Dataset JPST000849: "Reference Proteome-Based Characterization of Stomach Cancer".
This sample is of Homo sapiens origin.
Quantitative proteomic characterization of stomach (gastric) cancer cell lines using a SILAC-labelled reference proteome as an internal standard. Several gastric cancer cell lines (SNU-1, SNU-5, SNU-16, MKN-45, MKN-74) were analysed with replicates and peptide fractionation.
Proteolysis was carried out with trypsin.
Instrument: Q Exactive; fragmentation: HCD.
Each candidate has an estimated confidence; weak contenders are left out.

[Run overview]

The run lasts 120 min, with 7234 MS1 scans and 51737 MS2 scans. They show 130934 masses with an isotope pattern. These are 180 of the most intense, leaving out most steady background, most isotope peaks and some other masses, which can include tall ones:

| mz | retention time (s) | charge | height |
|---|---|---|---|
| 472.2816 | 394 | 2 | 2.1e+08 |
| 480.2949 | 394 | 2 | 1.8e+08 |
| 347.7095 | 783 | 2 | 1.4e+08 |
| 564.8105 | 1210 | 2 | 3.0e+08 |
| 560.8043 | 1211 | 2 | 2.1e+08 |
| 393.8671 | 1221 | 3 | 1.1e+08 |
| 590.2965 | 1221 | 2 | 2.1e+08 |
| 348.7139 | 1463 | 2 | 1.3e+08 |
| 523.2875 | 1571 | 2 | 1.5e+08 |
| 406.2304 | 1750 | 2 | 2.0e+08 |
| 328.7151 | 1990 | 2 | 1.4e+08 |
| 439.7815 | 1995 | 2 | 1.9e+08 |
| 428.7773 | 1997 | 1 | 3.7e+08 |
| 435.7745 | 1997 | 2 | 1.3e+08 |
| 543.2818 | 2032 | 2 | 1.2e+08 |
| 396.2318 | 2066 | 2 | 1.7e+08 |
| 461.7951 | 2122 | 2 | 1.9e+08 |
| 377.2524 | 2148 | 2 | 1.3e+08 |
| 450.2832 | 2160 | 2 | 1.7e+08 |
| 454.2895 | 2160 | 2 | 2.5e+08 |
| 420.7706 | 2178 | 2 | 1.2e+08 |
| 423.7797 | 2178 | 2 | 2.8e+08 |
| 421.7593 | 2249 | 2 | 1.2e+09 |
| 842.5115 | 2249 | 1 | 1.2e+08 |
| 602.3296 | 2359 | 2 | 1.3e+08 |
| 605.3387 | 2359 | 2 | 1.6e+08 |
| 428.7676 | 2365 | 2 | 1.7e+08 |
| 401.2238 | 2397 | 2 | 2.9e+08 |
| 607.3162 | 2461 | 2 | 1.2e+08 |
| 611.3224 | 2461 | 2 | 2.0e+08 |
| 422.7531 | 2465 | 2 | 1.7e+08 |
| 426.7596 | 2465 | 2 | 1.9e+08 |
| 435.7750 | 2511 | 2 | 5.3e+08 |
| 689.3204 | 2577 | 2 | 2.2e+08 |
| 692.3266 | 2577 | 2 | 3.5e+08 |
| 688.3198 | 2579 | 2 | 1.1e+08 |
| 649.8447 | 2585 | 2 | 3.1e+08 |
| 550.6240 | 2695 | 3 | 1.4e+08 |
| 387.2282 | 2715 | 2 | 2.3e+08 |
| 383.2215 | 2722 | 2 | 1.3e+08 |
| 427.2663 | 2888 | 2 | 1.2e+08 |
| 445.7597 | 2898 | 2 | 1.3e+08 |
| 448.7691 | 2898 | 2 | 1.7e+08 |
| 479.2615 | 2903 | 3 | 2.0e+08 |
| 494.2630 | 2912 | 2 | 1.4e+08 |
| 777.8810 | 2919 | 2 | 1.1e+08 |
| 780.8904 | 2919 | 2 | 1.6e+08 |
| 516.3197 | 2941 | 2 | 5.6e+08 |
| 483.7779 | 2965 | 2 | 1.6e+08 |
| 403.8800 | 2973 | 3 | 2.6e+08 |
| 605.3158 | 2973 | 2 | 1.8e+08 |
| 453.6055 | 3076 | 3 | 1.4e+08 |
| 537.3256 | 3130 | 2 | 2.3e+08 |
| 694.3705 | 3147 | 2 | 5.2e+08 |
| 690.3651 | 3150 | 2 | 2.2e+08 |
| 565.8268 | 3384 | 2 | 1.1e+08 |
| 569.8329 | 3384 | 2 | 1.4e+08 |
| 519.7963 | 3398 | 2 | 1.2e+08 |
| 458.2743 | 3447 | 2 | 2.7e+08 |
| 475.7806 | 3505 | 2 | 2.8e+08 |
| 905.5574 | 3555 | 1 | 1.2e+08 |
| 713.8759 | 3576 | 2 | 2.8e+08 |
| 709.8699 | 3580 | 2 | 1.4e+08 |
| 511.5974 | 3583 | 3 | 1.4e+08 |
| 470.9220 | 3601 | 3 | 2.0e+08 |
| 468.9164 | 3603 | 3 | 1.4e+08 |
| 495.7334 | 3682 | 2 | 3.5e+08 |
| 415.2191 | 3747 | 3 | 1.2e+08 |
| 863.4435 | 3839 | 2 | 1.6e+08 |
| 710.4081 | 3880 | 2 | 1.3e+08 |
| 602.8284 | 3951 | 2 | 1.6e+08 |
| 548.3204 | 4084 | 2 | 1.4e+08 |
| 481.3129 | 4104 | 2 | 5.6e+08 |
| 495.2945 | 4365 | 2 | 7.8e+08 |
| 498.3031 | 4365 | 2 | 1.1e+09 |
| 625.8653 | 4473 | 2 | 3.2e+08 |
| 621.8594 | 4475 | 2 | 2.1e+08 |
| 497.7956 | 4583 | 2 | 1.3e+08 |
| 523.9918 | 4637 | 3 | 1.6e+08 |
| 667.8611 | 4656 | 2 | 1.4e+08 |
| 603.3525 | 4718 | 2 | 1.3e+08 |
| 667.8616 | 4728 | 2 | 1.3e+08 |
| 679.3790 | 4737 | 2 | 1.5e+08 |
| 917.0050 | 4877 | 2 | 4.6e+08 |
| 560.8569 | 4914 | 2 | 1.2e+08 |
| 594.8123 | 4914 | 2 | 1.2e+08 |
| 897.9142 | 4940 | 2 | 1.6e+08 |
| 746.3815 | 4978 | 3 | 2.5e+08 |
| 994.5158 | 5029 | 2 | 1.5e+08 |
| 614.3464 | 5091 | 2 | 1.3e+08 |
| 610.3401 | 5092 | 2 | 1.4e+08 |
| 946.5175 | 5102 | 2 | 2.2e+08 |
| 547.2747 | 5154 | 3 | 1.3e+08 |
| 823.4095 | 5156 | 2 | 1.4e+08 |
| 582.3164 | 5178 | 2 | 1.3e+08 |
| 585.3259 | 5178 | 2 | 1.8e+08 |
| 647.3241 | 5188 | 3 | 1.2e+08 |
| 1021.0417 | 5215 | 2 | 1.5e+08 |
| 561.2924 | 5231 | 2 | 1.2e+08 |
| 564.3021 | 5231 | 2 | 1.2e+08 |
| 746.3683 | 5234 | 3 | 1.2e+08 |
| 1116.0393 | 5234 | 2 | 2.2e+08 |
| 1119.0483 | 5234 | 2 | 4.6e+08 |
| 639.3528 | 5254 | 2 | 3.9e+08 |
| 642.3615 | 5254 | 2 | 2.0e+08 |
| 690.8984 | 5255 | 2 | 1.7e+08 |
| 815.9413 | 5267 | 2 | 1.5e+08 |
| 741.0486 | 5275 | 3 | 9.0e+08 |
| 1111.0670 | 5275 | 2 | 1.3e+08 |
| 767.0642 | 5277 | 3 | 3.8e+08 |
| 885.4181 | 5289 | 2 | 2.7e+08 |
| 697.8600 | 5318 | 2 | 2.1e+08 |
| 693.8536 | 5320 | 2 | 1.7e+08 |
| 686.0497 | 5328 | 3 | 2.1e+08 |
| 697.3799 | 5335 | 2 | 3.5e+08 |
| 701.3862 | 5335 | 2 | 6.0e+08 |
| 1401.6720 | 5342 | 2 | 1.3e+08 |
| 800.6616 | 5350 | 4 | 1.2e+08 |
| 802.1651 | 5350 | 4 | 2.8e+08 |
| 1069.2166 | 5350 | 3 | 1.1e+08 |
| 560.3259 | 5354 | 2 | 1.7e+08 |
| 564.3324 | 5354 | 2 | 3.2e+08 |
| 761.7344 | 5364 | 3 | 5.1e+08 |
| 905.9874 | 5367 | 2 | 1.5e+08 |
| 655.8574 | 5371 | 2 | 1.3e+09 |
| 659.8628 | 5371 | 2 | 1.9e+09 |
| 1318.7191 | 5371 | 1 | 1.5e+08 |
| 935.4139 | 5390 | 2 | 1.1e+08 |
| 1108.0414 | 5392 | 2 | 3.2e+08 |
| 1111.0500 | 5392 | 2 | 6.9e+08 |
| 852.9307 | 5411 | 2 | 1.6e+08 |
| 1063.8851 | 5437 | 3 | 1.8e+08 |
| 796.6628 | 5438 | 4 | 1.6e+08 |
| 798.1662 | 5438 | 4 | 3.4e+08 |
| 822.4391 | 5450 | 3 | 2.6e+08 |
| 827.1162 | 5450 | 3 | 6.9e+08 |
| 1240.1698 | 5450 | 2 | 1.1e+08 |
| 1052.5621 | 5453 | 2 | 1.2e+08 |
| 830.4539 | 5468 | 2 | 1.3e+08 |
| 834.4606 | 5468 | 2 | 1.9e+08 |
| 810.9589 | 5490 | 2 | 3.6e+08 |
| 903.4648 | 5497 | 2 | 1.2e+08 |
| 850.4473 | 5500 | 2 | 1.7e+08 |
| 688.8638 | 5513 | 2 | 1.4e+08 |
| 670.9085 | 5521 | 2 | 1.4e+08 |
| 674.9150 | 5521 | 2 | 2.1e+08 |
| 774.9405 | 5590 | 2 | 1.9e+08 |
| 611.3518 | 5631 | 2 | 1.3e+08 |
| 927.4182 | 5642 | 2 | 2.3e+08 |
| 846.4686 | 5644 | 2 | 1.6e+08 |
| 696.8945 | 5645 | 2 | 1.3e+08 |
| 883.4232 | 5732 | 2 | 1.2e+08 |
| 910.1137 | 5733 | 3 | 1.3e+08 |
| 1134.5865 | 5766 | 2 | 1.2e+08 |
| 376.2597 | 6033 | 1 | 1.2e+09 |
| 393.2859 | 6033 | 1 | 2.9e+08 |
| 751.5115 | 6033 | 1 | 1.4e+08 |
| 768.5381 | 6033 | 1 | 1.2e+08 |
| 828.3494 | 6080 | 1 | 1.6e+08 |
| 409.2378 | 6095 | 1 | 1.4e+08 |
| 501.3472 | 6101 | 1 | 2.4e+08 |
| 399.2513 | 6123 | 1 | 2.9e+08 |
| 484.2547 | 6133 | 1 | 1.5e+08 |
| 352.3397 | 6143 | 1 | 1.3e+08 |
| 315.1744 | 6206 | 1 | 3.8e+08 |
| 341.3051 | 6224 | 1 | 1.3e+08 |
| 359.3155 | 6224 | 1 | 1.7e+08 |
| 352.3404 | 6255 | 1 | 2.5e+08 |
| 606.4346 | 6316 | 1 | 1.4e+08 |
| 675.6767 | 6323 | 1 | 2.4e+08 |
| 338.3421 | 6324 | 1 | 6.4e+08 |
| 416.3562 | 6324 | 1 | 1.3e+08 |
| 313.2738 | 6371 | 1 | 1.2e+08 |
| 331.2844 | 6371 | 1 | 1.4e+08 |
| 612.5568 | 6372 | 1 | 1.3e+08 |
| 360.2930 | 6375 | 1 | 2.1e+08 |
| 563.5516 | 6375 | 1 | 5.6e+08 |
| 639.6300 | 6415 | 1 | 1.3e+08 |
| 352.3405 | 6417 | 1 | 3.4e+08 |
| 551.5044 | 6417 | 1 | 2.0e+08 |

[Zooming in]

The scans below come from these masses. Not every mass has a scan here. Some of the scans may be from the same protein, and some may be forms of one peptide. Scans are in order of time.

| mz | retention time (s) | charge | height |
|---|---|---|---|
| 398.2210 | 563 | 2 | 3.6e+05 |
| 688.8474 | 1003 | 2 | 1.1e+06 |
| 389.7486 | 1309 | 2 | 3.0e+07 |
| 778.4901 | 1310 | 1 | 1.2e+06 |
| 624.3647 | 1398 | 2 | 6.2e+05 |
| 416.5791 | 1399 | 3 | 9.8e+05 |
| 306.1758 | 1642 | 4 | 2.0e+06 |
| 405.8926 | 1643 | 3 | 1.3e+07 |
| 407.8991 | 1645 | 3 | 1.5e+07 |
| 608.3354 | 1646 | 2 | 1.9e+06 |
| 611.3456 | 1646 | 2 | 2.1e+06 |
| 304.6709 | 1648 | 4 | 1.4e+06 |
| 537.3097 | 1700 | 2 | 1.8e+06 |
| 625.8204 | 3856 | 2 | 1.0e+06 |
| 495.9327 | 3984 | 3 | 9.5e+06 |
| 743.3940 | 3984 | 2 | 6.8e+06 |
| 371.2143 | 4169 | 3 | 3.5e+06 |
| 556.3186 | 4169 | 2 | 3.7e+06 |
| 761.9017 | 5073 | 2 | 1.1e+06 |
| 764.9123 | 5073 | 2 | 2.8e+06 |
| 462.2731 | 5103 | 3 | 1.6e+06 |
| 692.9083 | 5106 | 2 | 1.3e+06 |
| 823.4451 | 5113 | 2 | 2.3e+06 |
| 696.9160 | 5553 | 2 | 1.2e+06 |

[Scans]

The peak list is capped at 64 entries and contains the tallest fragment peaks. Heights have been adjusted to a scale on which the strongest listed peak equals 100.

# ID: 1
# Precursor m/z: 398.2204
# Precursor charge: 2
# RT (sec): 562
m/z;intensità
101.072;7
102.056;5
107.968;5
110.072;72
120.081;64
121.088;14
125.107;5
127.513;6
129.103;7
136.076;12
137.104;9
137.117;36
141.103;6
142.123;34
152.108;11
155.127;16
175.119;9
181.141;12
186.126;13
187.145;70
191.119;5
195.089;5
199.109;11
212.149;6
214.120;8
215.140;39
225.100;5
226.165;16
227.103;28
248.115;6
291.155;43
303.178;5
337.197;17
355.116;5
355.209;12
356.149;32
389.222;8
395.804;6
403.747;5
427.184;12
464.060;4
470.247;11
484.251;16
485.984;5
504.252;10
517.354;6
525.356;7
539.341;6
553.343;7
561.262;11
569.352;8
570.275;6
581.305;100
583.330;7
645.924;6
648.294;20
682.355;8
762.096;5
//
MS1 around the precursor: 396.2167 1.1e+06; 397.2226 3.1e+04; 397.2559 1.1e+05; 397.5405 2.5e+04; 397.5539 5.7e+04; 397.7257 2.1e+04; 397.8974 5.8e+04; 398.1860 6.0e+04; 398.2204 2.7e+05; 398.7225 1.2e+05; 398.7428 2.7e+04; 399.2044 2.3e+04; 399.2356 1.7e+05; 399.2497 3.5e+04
Labelled peaks:
155.127 → y1 +K[Label:13C(6)15N(2)]
226.165 → y2 +A
355.209 → y3 +E
484.251 → y4 +E
581.305 → y5 +P
291.155 → y5^2
682.355 → y6 +T
215.140 → b2 +IT
570.275 → b5 +PEE
137.117 → y1-H2O
337.197 → y3-H2O
187.145 → a2
356.149 → PEE internal
427.184 → PEEA internal
102.056 → E immonium
First choice: ITPEEAK[Label:13C(6)15N(2)]
Chance of being right: 99%
Alternatives: none close

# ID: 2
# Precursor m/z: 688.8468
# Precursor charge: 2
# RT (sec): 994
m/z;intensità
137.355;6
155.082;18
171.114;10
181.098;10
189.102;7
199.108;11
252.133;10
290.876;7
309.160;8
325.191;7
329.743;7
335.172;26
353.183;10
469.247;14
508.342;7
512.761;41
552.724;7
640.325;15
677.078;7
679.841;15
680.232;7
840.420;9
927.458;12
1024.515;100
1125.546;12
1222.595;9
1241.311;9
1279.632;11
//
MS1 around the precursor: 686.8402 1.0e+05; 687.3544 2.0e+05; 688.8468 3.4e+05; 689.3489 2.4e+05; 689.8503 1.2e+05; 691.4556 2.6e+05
Labelled peaks:
325.191 → y3 +SGR[Label:13C(6)]
469.247 → y5 +GS
840.420 → y9
927.458 → y10 +S
1024.515 → y11 +P
512.761 → y11^2
1125.546 → y12 +T
1222.595 → y13 +P
1279.632 → y14 +G
640.325 → y14^2
155.082 → b2 +PG
252.133 → b3 +P
353.183 → b4 +T
335.172 → b4-H2O
679.841 → p-H2O^2
171.114 → PT-CO internal
181.098 → PT-H2O internal
199.108 → PT internal
First choice: PGPTPSGTNVGSSGR[Label:13C(6)]
Chance of being right: 99%
Alternatives: none close

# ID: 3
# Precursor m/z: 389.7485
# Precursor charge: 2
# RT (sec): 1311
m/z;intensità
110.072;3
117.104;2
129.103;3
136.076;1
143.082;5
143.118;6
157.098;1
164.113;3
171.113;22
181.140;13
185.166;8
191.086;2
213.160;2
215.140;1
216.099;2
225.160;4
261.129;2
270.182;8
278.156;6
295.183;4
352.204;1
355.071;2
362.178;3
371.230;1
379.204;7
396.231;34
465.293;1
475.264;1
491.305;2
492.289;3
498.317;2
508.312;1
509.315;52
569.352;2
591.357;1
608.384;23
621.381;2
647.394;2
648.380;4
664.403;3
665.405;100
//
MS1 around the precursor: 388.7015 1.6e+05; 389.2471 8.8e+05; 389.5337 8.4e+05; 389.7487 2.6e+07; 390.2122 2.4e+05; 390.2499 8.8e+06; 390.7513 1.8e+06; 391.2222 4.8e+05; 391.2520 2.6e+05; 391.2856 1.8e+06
Labelled peaks:
181.140 → y1 +R[Label:13C(6)]
295.183 → y2 +N
396.231 → y3 +T
509.315 → y4 +I
608.384 → y5 +V
665.405 → y6 +G
171.113 → b2 +IG
270.182 → b3 +V
164.113 → y1-NH3
278.156 → y2-NH3
379.204 → y3-NH3
491.305 → y4-H2O
492.289 → y4-NH3
591.357 → y5-NH3
647.394 → y6-H2O
648.380 → y6-NH3
143.118 → a2
129.103 → GV-CO internal
157.098 → GV internal
185.166 → VI-CO internal
213.160 → VI internal
215.140 → IT internal
216.099 → TN internal
371.230 → GVIT internal
First choice: IGVITNR[Label:13C(6)]
Chance of being right: 99%
Alternatives: none close

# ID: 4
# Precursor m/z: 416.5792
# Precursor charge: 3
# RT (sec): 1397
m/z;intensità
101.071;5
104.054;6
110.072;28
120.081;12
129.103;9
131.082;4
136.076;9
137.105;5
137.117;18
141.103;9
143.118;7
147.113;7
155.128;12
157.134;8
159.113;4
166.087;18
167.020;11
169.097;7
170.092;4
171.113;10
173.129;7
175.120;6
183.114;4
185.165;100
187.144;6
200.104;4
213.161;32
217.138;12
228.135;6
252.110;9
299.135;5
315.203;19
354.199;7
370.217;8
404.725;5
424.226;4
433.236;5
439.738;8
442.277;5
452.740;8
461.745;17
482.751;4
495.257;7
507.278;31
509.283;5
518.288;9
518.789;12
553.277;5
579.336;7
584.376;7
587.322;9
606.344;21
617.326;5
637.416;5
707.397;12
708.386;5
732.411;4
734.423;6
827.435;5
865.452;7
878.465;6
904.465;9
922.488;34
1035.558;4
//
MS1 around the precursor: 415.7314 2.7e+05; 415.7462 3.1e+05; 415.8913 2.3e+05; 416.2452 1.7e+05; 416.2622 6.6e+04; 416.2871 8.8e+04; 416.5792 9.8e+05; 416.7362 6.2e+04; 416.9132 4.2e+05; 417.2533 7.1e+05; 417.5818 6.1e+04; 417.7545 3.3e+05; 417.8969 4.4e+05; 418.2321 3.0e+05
Labelled peaks:
155.128 → y1 +K[Label:13C(6)15N(2)]
370.217 → y3 +NT
507.278 → y4 +H
606.344 → y5 +V
707.397 → y6 +T
354.199 → y6^2
404.725 → y7^2 +T
865.452 → y8 +G
433.236 → y8^2
922.488 → y9 +G
461.745 → y9^2
1035.558 → y10 +L
518.288 → y10^2
213.161 → b2 +IV
137.117 → y1-H2O
424.226 → y8-H2O^2
904.465 → y9-H2O
452.740 → y9-H2O^2
509.283 → y10-H2O^2
185.165 → a2
143.118 → LG-CO internal
171.113 → LG internal
228.135 → LGG internal
252.110 → HN internal
110.072 → H immonium
518.789 → y10^2 iso1
First choice: IVLGGTTVHNTK[Label:13C(6)15N(2)]
Chance of being right: 99%
Alternatives: none close

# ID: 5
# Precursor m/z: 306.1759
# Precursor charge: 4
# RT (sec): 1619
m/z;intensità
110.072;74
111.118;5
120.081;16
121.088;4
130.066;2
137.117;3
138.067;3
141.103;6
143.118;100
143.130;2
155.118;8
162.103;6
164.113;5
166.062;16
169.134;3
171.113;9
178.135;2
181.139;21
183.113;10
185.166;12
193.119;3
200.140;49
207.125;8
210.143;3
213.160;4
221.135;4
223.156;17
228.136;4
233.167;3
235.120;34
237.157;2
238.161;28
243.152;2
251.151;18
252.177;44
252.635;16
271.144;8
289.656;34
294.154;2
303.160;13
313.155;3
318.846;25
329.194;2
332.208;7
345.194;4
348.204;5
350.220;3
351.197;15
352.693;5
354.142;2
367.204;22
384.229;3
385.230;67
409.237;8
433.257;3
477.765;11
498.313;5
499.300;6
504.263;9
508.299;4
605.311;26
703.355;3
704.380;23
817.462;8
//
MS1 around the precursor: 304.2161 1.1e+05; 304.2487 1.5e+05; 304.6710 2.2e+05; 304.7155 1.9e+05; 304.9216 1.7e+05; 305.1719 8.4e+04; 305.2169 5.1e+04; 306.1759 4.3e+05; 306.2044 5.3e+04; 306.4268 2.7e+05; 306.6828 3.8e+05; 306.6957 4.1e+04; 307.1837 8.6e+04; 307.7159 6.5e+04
Labelled peaks:
181.139 → y1 +R[Label:13C(6)]
252.177 → y2 +A
367.204 → y3 +D
504.263 → y4 +H
252.635 → y4^2
605.311 → y5 +T
303.160 → y5^2
704.380 → y6 +V
352.693 → y6^2
817.462 → y7 +L
409.237 → y7^2
477.765 → y8^2 +H
318.846 → y8^3
351.197 → y9^3 +P
171.113 → b2 +GI
164.113 → y1-NH3
294.154 → y5-H2O^2
143.118 → a2
185.166 → LV-CO internal
207.125 → PH-CO internal
213.160 → LV internal
223.156 → HL-CO internal
235.120 → PH internal
251.151 → HL internal
348.204 → IPH internal
350.220 → HLV internal
354.142 → THD internal
110.072 → H immonium
First choice: GIPHLVTHDAR[Label:13C(6)]
Chance of being right: 99%
Alternatives: none close

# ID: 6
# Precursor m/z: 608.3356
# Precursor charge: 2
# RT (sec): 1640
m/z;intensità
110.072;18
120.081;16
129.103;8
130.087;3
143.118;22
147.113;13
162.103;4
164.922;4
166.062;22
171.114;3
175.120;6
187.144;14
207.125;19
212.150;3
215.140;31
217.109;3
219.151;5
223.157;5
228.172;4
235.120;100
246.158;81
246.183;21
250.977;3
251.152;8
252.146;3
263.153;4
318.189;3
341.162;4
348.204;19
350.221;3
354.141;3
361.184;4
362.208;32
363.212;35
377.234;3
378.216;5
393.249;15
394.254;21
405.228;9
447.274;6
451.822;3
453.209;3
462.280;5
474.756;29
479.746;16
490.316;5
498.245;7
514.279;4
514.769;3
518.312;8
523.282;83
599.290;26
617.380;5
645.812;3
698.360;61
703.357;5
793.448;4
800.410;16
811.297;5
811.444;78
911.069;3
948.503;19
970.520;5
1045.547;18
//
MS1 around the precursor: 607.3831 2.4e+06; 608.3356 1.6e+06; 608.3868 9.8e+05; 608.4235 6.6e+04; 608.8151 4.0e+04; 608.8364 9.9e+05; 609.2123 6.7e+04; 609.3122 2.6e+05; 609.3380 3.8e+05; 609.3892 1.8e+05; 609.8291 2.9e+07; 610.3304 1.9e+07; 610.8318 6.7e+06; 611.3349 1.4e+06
Against scan 5, the neutral mass is about 6.02 Da lighter. Recurring here: that scan's b2. Shifted by that mass: scan 5's y1 to 175.120, y2 to 246.158, y3 to 361.184, y4 to 498.245, y5 to 599.290.
Labelled peaks:
175.120 → y1 +R
246.158 → y2 +A
361.184 → y3 +D
498.245 → y4 +H
599.290 → y5 +T
698.360 → y6 +V
811.444 → y7 +L
948.503 → y8 +H
474.756 → y8^2
1045.547 → y9 +P
523.282 → y9^2
171.114 → b2 +GI
405.228 → b4 +PH
518.312 → b5 +L
617.380 → b6 +V
970.520 → b9 +THD
514.279 → y9-H2O^2
514.769 → y9-NH3^2
143.118 → a2
377.234 → a4
490.316 → a5
207.125 → PH-CO internal
223.157 → HL-CO internal
235.120 → PH internal
251.152 → HL internal
348.204 → IPH internal
350.221 → HLV internal
354.141 → THD internal
447.274 → PHLV internal
453.209 → VTHD internal
110.072 → H immonium
First choice: GIPHLVTHDAR
Chance of being right: 99%
Alternatives: none close

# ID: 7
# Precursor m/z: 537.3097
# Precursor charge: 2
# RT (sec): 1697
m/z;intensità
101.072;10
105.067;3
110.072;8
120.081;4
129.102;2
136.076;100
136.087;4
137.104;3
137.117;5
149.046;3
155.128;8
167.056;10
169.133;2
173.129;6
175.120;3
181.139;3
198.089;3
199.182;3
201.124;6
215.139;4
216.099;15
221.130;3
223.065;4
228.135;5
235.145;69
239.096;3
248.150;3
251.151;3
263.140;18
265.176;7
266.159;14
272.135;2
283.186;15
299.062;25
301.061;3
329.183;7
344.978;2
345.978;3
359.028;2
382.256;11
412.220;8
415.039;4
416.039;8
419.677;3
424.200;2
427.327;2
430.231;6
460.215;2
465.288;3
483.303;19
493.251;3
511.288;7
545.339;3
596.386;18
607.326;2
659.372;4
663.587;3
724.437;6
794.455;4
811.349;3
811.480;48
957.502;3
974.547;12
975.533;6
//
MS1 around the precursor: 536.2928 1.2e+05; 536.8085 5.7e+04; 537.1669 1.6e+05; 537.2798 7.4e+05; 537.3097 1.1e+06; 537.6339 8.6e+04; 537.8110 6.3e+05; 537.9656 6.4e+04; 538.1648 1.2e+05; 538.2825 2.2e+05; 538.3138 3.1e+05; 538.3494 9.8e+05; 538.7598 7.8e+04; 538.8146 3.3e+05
Labelled peaks:
155.128 → y1 +K[Label:13C(6)15N(2)]
283.186 → y2 +Q
382.256 → y3 +V
483.303 → y4 +T
596.386 → y5 +I
811.480 → y7 +SQ
974.547 → y8 +Y
263.140 → b2 +VY
137.117 → y1-H2O
265.176 → y2-H2O
266.159 → y2-NH3
465.288 → y4-H2O
794.455 → y7-NH3
460.215 → b4-H2O
235.145 → a2
173.129 → TV-CO internal
198.089 → SQ-H2O internal
201.124 → TV internal
215.139 → IT internal
216.099 → SQ internal
228.135 → VQ internal
329.183 → SQI internal
430.231 → SQIT internal
101.072 → Q immonium
136.076 → Y immonium
First choice: VYSQITVQK[Label:13C(6)15N(2)]
Chance of being right: 99%
Alternatives: none close

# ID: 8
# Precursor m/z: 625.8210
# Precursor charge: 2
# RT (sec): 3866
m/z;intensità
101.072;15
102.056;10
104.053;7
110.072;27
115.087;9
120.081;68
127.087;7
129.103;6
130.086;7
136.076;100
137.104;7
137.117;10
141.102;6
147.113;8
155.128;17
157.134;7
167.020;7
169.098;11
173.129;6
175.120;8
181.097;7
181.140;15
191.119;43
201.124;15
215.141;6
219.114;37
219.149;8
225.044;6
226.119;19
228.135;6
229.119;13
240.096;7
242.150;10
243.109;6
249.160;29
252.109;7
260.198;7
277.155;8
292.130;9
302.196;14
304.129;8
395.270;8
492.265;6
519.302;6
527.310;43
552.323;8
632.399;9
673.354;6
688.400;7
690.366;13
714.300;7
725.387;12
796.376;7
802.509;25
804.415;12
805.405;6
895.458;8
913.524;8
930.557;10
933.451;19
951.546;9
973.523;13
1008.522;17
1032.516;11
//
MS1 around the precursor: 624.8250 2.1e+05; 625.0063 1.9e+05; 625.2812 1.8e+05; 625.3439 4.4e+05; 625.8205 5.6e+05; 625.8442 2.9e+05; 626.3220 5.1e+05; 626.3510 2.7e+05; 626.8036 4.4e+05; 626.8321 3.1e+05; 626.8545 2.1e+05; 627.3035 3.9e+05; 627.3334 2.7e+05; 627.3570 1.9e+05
Labelled peaks:
155.128 → y1 +K[Label:13C(6)15N(2)]
302.196 → y2 +F
527.310 → y4 +PQ
690.366 → y5 +Y
804.415 → y6 +N
933.451 → y7 +E
1032.516 → y8 +V
219.114 → b2 +AF
137.117 → y1-H2O
673.354 → y5-NH3
191.119 → a2
201.124 → VE-CO internal
226.119 → PQ internal
229.119 → VE internal
101.072 → Q immonium
102.056 → E immonium
120.081 → F immonium
136.076 → Y immonium
First choice: AFVENYPQFK[Label:13C(6)15N(2)]
Chance of being right: 99%
Alternatives: none close

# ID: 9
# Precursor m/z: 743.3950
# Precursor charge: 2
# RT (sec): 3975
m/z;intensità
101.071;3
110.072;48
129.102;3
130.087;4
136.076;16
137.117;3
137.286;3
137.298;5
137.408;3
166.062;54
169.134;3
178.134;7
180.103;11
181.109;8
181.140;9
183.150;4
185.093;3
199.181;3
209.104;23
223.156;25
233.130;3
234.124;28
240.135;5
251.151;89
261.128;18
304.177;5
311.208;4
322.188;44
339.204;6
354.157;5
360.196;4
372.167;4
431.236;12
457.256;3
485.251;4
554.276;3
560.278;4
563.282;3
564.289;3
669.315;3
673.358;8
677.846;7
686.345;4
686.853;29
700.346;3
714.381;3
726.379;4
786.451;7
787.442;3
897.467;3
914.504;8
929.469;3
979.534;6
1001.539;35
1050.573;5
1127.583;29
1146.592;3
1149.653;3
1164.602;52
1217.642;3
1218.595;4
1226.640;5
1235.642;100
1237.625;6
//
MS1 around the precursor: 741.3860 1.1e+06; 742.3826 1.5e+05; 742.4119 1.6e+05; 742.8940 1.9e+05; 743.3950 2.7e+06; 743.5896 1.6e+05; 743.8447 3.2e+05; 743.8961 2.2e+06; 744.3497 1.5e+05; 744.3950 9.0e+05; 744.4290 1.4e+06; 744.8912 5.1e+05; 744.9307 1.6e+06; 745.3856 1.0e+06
Labelled peaks:
181.140 → y1 +R[Label:13C(6)]
431.236 → y3 +SY
560.278 → y4 +E
673.358 → y5 +L
786.451 → y6 +L
914.504 → y7 +Q
1001.539 → y8 +S
1164.602 → y9 +Y
1235.642 → y10 +A
686.853 → y11^2 +H
251.151 → b2 +IH
322.188 → b3 +A
485.251 → b4 +Y
700.346 → b6 +SQ
1146.592 → y9-H2O
677.846 → y11-H2O^2
304.177 → b3-H2O
554.276 → b5-H2O
563.282 → b10-NH3^2
223.156 → a2
457.256 → a4
181.109 → HA-CO internal
209.104 → HA internal
372.167 → HAY internal
101.071 → Q immonium
110.072 → H immonium
136.076 → Y immonium
First choice: IHAYSQLLESYR[Label:13C(6)]
Chance of being right: 99%
Alternatives: none close

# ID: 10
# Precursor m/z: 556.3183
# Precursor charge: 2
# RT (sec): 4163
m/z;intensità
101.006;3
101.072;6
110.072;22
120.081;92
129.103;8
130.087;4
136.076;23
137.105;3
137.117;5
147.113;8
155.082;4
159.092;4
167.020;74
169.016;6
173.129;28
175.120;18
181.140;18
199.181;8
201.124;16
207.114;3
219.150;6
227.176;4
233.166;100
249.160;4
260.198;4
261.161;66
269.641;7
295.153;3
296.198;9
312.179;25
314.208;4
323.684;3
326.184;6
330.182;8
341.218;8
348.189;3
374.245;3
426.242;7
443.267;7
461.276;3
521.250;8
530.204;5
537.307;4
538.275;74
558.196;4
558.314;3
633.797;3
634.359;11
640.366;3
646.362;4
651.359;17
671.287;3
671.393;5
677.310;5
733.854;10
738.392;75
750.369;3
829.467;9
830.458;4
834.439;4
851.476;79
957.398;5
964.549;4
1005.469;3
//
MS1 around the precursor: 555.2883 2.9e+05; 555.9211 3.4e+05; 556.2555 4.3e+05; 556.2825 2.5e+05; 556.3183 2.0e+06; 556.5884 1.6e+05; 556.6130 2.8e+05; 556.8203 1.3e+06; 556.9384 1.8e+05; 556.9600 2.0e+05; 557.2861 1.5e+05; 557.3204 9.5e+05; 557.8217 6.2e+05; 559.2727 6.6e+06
Labelled peaks:
175.120 → y1 +R
312.179 → y2 +H
538.275 → y4 +PE
269.641 → y4^2
651.359 → y5 +L
326.184 → y5^2
738.392 → y6 +S
851.476 → y7 +L
426.242 → y7^2
261.161 → b2 +FL
374.245 → b3 +L
461.276 → b4 +S
295.153 → y2-NH3
521.250 → y4-NH3
443.267 → b4-H2O
233.166 → a2
173.129 → LS-CO internal
199.181 → LL-CO internal
201.124 → LS internal
227.176 → LL internal
296.198 → LLS-H2O internal
314.208 → LLS internal
110.072 → H immonium
120.081 → F immonium
First choice: FLLSLPEHR
Chance of being right: 99%
Alternatives: none close

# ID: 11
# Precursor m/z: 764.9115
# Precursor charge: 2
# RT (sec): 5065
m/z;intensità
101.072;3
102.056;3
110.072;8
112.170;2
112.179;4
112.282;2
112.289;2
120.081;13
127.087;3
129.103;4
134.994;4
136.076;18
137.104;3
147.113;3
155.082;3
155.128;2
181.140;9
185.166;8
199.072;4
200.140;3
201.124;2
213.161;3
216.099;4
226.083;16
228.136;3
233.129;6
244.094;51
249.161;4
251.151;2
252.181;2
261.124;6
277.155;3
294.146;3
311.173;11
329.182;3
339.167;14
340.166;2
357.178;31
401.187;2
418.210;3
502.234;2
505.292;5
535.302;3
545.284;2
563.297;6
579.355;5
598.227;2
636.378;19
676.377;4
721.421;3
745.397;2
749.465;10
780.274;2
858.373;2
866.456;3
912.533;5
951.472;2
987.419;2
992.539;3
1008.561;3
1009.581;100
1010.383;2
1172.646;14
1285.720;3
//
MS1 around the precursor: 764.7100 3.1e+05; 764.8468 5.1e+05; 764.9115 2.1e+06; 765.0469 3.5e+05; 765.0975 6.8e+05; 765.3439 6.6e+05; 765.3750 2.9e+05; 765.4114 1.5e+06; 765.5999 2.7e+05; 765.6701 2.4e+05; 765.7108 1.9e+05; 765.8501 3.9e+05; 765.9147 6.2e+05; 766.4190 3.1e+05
Labelled peaks:
181.140 → y1 +R[Label:13C(6)]
579.355 → y5
636.378 → y6 +G
749.465 → y7 +L
912.533 → y8 +Y
1009.581 → y9 +P
505.292 → y9^2
1172.646 → y10 +Y
1285.720 → y11 +L
244.094 → b2 +EN
357.178 → b3 +L
226.083 → b2-H2O
339.167 → b3-H2O
502.234 → b4-H2O
102.056 → a1
216.099 → a2
329.182 → a3
127.087 → GP-CO internal
155.082 → GP internal
200.140 → NL-CO internal
228.136 → NL internal
233.129 → YP-CO internal
249.161 → LY-CO internal
261.124 → YP internal
277.155 → LY internal
136.076 → Y immonium
First choice: ENLYPYLGPSTLR[Label:13C(6)]
Chance of being right: 99%
Alternatives: none close

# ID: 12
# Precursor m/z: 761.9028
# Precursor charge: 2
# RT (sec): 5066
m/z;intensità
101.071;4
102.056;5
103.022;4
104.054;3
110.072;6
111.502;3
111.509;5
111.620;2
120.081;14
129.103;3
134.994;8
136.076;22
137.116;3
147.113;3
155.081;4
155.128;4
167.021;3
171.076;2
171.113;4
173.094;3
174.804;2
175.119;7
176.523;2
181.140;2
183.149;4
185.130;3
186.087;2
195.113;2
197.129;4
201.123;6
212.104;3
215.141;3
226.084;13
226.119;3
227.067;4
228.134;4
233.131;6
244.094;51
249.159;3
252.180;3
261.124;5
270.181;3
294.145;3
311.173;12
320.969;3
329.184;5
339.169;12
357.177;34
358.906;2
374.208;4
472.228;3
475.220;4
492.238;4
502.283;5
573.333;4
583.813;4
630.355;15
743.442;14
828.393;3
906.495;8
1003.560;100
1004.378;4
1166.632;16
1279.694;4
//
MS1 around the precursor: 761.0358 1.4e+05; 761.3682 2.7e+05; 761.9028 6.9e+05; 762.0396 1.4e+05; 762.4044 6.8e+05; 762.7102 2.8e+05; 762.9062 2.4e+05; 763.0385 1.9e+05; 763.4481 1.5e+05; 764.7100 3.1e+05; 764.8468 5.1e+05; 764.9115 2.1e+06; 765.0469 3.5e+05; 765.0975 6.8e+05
Against scan 11, this peptide measures about 6.02 Da lighter. Recurring here: that scan's b2 and b3. Shifted by that mass: scan 11's y1 to 175.119, y5 to 573.333, y6 to 630.355, y7 to 743.442, y9 to 1003.560.
Labelled peaks:
175.119 → y1 +R
573.333 → y5
630.355 → y6 +G
743.442 → y7 +L
906.495 → y8 +Y
1003.560 → y9 +P
502.283 → y9^2
1166.632 → y10 +Y
583.813 → y10^2
1279.694 → y11 +L
244.094 → b2 +EN
357.177 → b3 +L
226.084 → b2-H2O
227.067 → b2-NH3
339.169 → b3-H2O
102.056 → a1
329.184 → a3
155.081 → GP internal
171.113 → LG internal
197.129 → TL-H2O internal
215.141 → TL internal
228.134 → NL internal
233.131 → YP-CO internal
261.124 → YP internal
374.208 → LYP internal
136.076 → Y immonium
First choice: ENLYPYLGPSTLR
Chance of being right: 99%
Alternatives: none close

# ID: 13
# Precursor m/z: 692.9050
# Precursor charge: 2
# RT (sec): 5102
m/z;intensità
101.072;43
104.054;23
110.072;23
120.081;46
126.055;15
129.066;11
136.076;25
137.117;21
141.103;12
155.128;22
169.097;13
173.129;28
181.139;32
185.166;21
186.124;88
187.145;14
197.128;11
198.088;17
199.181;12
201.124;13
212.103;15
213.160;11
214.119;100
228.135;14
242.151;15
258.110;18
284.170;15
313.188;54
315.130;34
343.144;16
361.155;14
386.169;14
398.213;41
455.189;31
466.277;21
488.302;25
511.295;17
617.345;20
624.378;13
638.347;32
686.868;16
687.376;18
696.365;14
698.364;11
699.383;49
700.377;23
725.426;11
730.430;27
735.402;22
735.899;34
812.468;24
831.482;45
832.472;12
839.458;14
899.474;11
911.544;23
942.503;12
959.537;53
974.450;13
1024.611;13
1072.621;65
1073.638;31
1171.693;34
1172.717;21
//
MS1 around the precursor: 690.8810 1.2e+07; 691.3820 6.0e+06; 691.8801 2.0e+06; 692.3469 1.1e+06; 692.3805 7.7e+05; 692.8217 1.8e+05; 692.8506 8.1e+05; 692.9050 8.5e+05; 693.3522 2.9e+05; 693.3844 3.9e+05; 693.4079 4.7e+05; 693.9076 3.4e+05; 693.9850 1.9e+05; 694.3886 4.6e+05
Labelled peaks:
181.139 → y1 +R[Label:13C(6)]
488.302 → y4 +GHL
617.345 → y5 +E
730.430 → y6 +L
831.482 → y7 +T
959.537 → y8 +Q
1072.621 → y9 +L
1171.693 → y10 +V
214.119 → b2 +NV
313.188 → b3 +V
942.503 → y8-NH3
638.347 → b6-NH3
186.124 → a2
101.072 → Q immonium
110.072 → H immonium
First choice: NVVLQTLEGHLR[Label:13C(6)]
Chance of being right: 99%
Alternatives: none close

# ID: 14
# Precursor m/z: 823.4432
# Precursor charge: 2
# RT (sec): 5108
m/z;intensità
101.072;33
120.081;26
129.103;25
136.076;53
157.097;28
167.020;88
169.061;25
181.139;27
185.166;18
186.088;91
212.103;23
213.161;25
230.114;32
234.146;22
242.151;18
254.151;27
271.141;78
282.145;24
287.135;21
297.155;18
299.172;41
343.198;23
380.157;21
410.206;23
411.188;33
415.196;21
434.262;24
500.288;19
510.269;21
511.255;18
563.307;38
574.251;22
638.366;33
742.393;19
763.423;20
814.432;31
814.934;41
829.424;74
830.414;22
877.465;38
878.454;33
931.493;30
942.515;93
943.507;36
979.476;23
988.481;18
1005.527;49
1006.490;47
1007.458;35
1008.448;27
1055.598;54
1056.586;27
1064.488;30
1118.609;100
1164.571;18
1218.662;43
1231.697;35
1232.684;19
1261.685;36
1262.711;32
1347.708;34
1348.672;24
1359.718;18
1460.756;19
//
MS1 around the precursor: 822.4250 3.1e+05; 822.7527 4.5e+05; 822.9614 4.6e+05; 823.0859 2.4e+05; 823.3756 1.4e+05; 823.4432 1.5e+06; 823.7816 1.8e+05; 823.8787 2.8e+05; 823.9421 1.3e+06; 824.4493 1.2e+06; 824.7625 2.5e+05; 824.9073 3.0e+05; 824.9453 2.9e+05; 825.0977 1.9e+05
Labelled peaks:
181.139 → y1 +R[Label:13C(6)]
500.288 → y4 +GYV
742.393 → y6 +NQ
829.424 → y7 +S
942.515 → y8 +L
1055.598 → y9 +I
1218.662 → y10 +Y
1347.708 → y11 +E
186.088 → b2 +QG
299.172 → b3 +I
169.061 → b2-NH3
282.145 → b3-NH3
410.206 → b4-H2O
411.188 → b4-NH3
574.251 → b5-NH3
1348.672 → b12-H2O
101.072 → a1
814.432 → p-H2O^2
814.934 → p-NH3^2
136.076 → Y immonium
First choice: QGIEYILSNQGYVR[Label:13C(6)]
Chance of being right: 90%
Alternatives: none close

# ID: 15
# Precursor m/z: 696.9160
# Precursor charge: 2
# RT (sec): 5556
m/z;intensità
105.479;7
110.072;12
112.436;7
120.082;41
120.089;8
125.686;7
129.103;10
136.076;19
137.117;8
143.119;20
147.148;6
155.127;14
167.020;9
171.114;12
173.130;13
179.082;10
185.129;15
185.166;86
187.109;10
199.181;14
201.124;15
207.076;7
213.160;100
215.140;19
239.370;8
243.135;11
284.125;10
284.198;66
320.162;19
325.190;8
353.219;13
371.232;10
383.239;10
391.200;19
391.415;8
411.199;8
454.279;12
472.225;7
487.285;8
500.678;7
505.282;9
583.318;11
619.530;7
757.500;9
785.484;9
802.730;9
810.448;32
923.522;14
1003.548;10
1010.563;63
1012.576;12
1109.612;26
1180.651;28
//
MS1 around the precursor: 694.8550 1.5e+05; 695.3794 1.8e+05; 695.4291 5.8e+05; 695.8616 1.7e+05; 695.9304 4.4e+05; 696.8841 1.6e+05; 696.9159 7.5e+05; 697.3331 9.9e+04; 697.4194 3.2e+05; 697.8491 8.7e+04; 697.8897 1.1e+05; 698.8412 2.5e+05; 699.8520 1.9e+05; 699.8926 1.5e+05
Labelled peaks:
155.127 → y1 +K[Label:13C(6)15N(2)]
383.239 → y3 +LD
454.279 → y4 +A
583.318 → y5 +E
810.448 → y7 +IN
923.522 → y8 +L
1010.563 → y9 +S
213.160 → b2 +VL
284.198 → b3 +A
137.117 → y1-H2O
185.166 → a2
143.119 → AV-CO internal
171.114 → AV internal
173.130 → SL-CO internal
185.129 → LA internal
187.109 → VS internal
201.124 → SL internal
371.232 → LAVS internal
First choice: VLAVSLINEALDK[Label:13C(6)15N(2)]
Chance of being right: 99%
Alternatives: none close

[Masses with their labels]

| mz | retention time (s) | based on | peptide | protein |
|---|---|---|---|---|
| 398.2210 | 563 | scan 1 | ITPEEAK[Label:13C(6)15N(2)] | RPS4X |
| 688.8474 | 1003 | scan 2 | PGPTPSGTNVGSSGR[Label:13C(6)] | SEC61B |
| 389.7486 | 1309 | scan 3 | IGVITNR[Label:13C(6)] | RPS4X |
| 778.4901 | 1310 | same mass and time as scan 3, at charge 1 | IGVITNR[Label:13C(6)] | RPS4X |
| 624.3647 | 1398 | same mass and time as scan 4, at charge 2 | IVLGGTTVHNTK[Label:13C(6)15N(2)] | VPS45 |
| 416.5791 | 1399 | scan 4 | IVLGGTTVHNTK[Label:13C(6)15N(2)] | VPS45 |
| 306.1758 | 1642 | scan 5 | GIPHLVTHDAR[Label:13C(6)] | RPS4X (or a close relative) |
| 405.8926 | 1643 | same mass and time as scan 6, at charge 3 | GIPHLVTHDAR | RPS4X (or a close relative) |
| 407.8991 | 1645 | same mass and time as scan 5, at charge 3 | GIPHLVTHDAR[Label:13C(6)] | RPS4X (or a close relative) |
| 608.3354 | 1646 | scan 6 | GIPHLVTHDAR | RPS4X (or a close relative) |
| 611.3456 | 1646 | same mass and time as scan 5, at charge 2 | GIPHLVTHDAR[Label:13C(6)] | RPS4X (or a close relative) |
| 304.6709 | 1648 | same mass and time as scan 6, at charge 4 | GIPHLVTHDAR | RPS4X (or a close relative) |
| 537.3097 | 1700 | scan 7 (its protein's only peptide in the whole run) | VYSQITVQK[Label:13C(6)15N(2)] | EPS8 (rests on one peptide) |
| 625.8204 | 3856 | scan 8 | AFVENYPQFK[Label:13C(6)15N(2)] | VPS45 |
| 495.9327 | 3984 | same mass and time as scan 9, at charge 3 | IHAYSQLLESYR[Label:13C(6)] | PSMD6 |
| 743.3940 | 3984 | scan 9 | IHAYSQLLESYR[Label:13C(6)] | PSMD6 |
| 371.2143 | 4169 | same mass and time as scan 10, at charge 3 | FLLSLPEHR | PSMD6 |
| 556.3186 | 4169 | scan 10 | FLLSLPEHR | PSMD6 |
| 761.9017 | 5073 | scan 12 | ENLYPYLGPSTLR | VPS45 |
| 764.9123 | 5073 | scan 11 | ENLYPYLGPSTLR[Label:13C(6)] | VPS45 |
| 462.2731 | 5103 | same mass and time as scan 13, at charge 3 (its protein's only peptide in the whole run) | NVVLQTLEGHLR[Label:13C(6)] | FLOT2 (rests on one peptide) |
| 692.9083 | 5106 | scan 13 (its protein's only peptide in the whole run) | NVVLQTLEGHLR[Label:13C(6)] | FLOT2 (rests on one peptide) |
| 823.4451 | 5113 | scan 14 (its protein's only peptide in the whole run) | QGIEYILSNQGYVR[Label:13C(6)] | INF2 (rests on one peptide) |
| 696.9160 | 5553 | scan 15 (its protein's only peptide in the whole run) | VLAVSLINEALDK[Label:13C(6)15N(2)] | IQGAP3 (rests on one peptide) |

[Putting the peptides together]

- Scans 1, 3, 5 and 6: 3 peptides of Small ribosomal subunit protein eS4, X isoform (RPS4X, P62701). These scans cover residues 114-120, 135-145 and 192-198 of its 263 residues. 1 of the peptides could also come from a close relative.
- Scans 4, 8, 11 and 12: 3 peptides of Vacuolar protein sorting-associated protein 45 (VPS45, Q9NRW7). These scans cover residues 313-322, 484-496 and 530-541 of its 570 residues.
- Scans 9 and 10: 2 peptides of 26S proteasome non-ATPase regulatory subunit 6 (PSMD6, Q15008). These scans cover residues 24-32 and 301-312 of its 389 residues.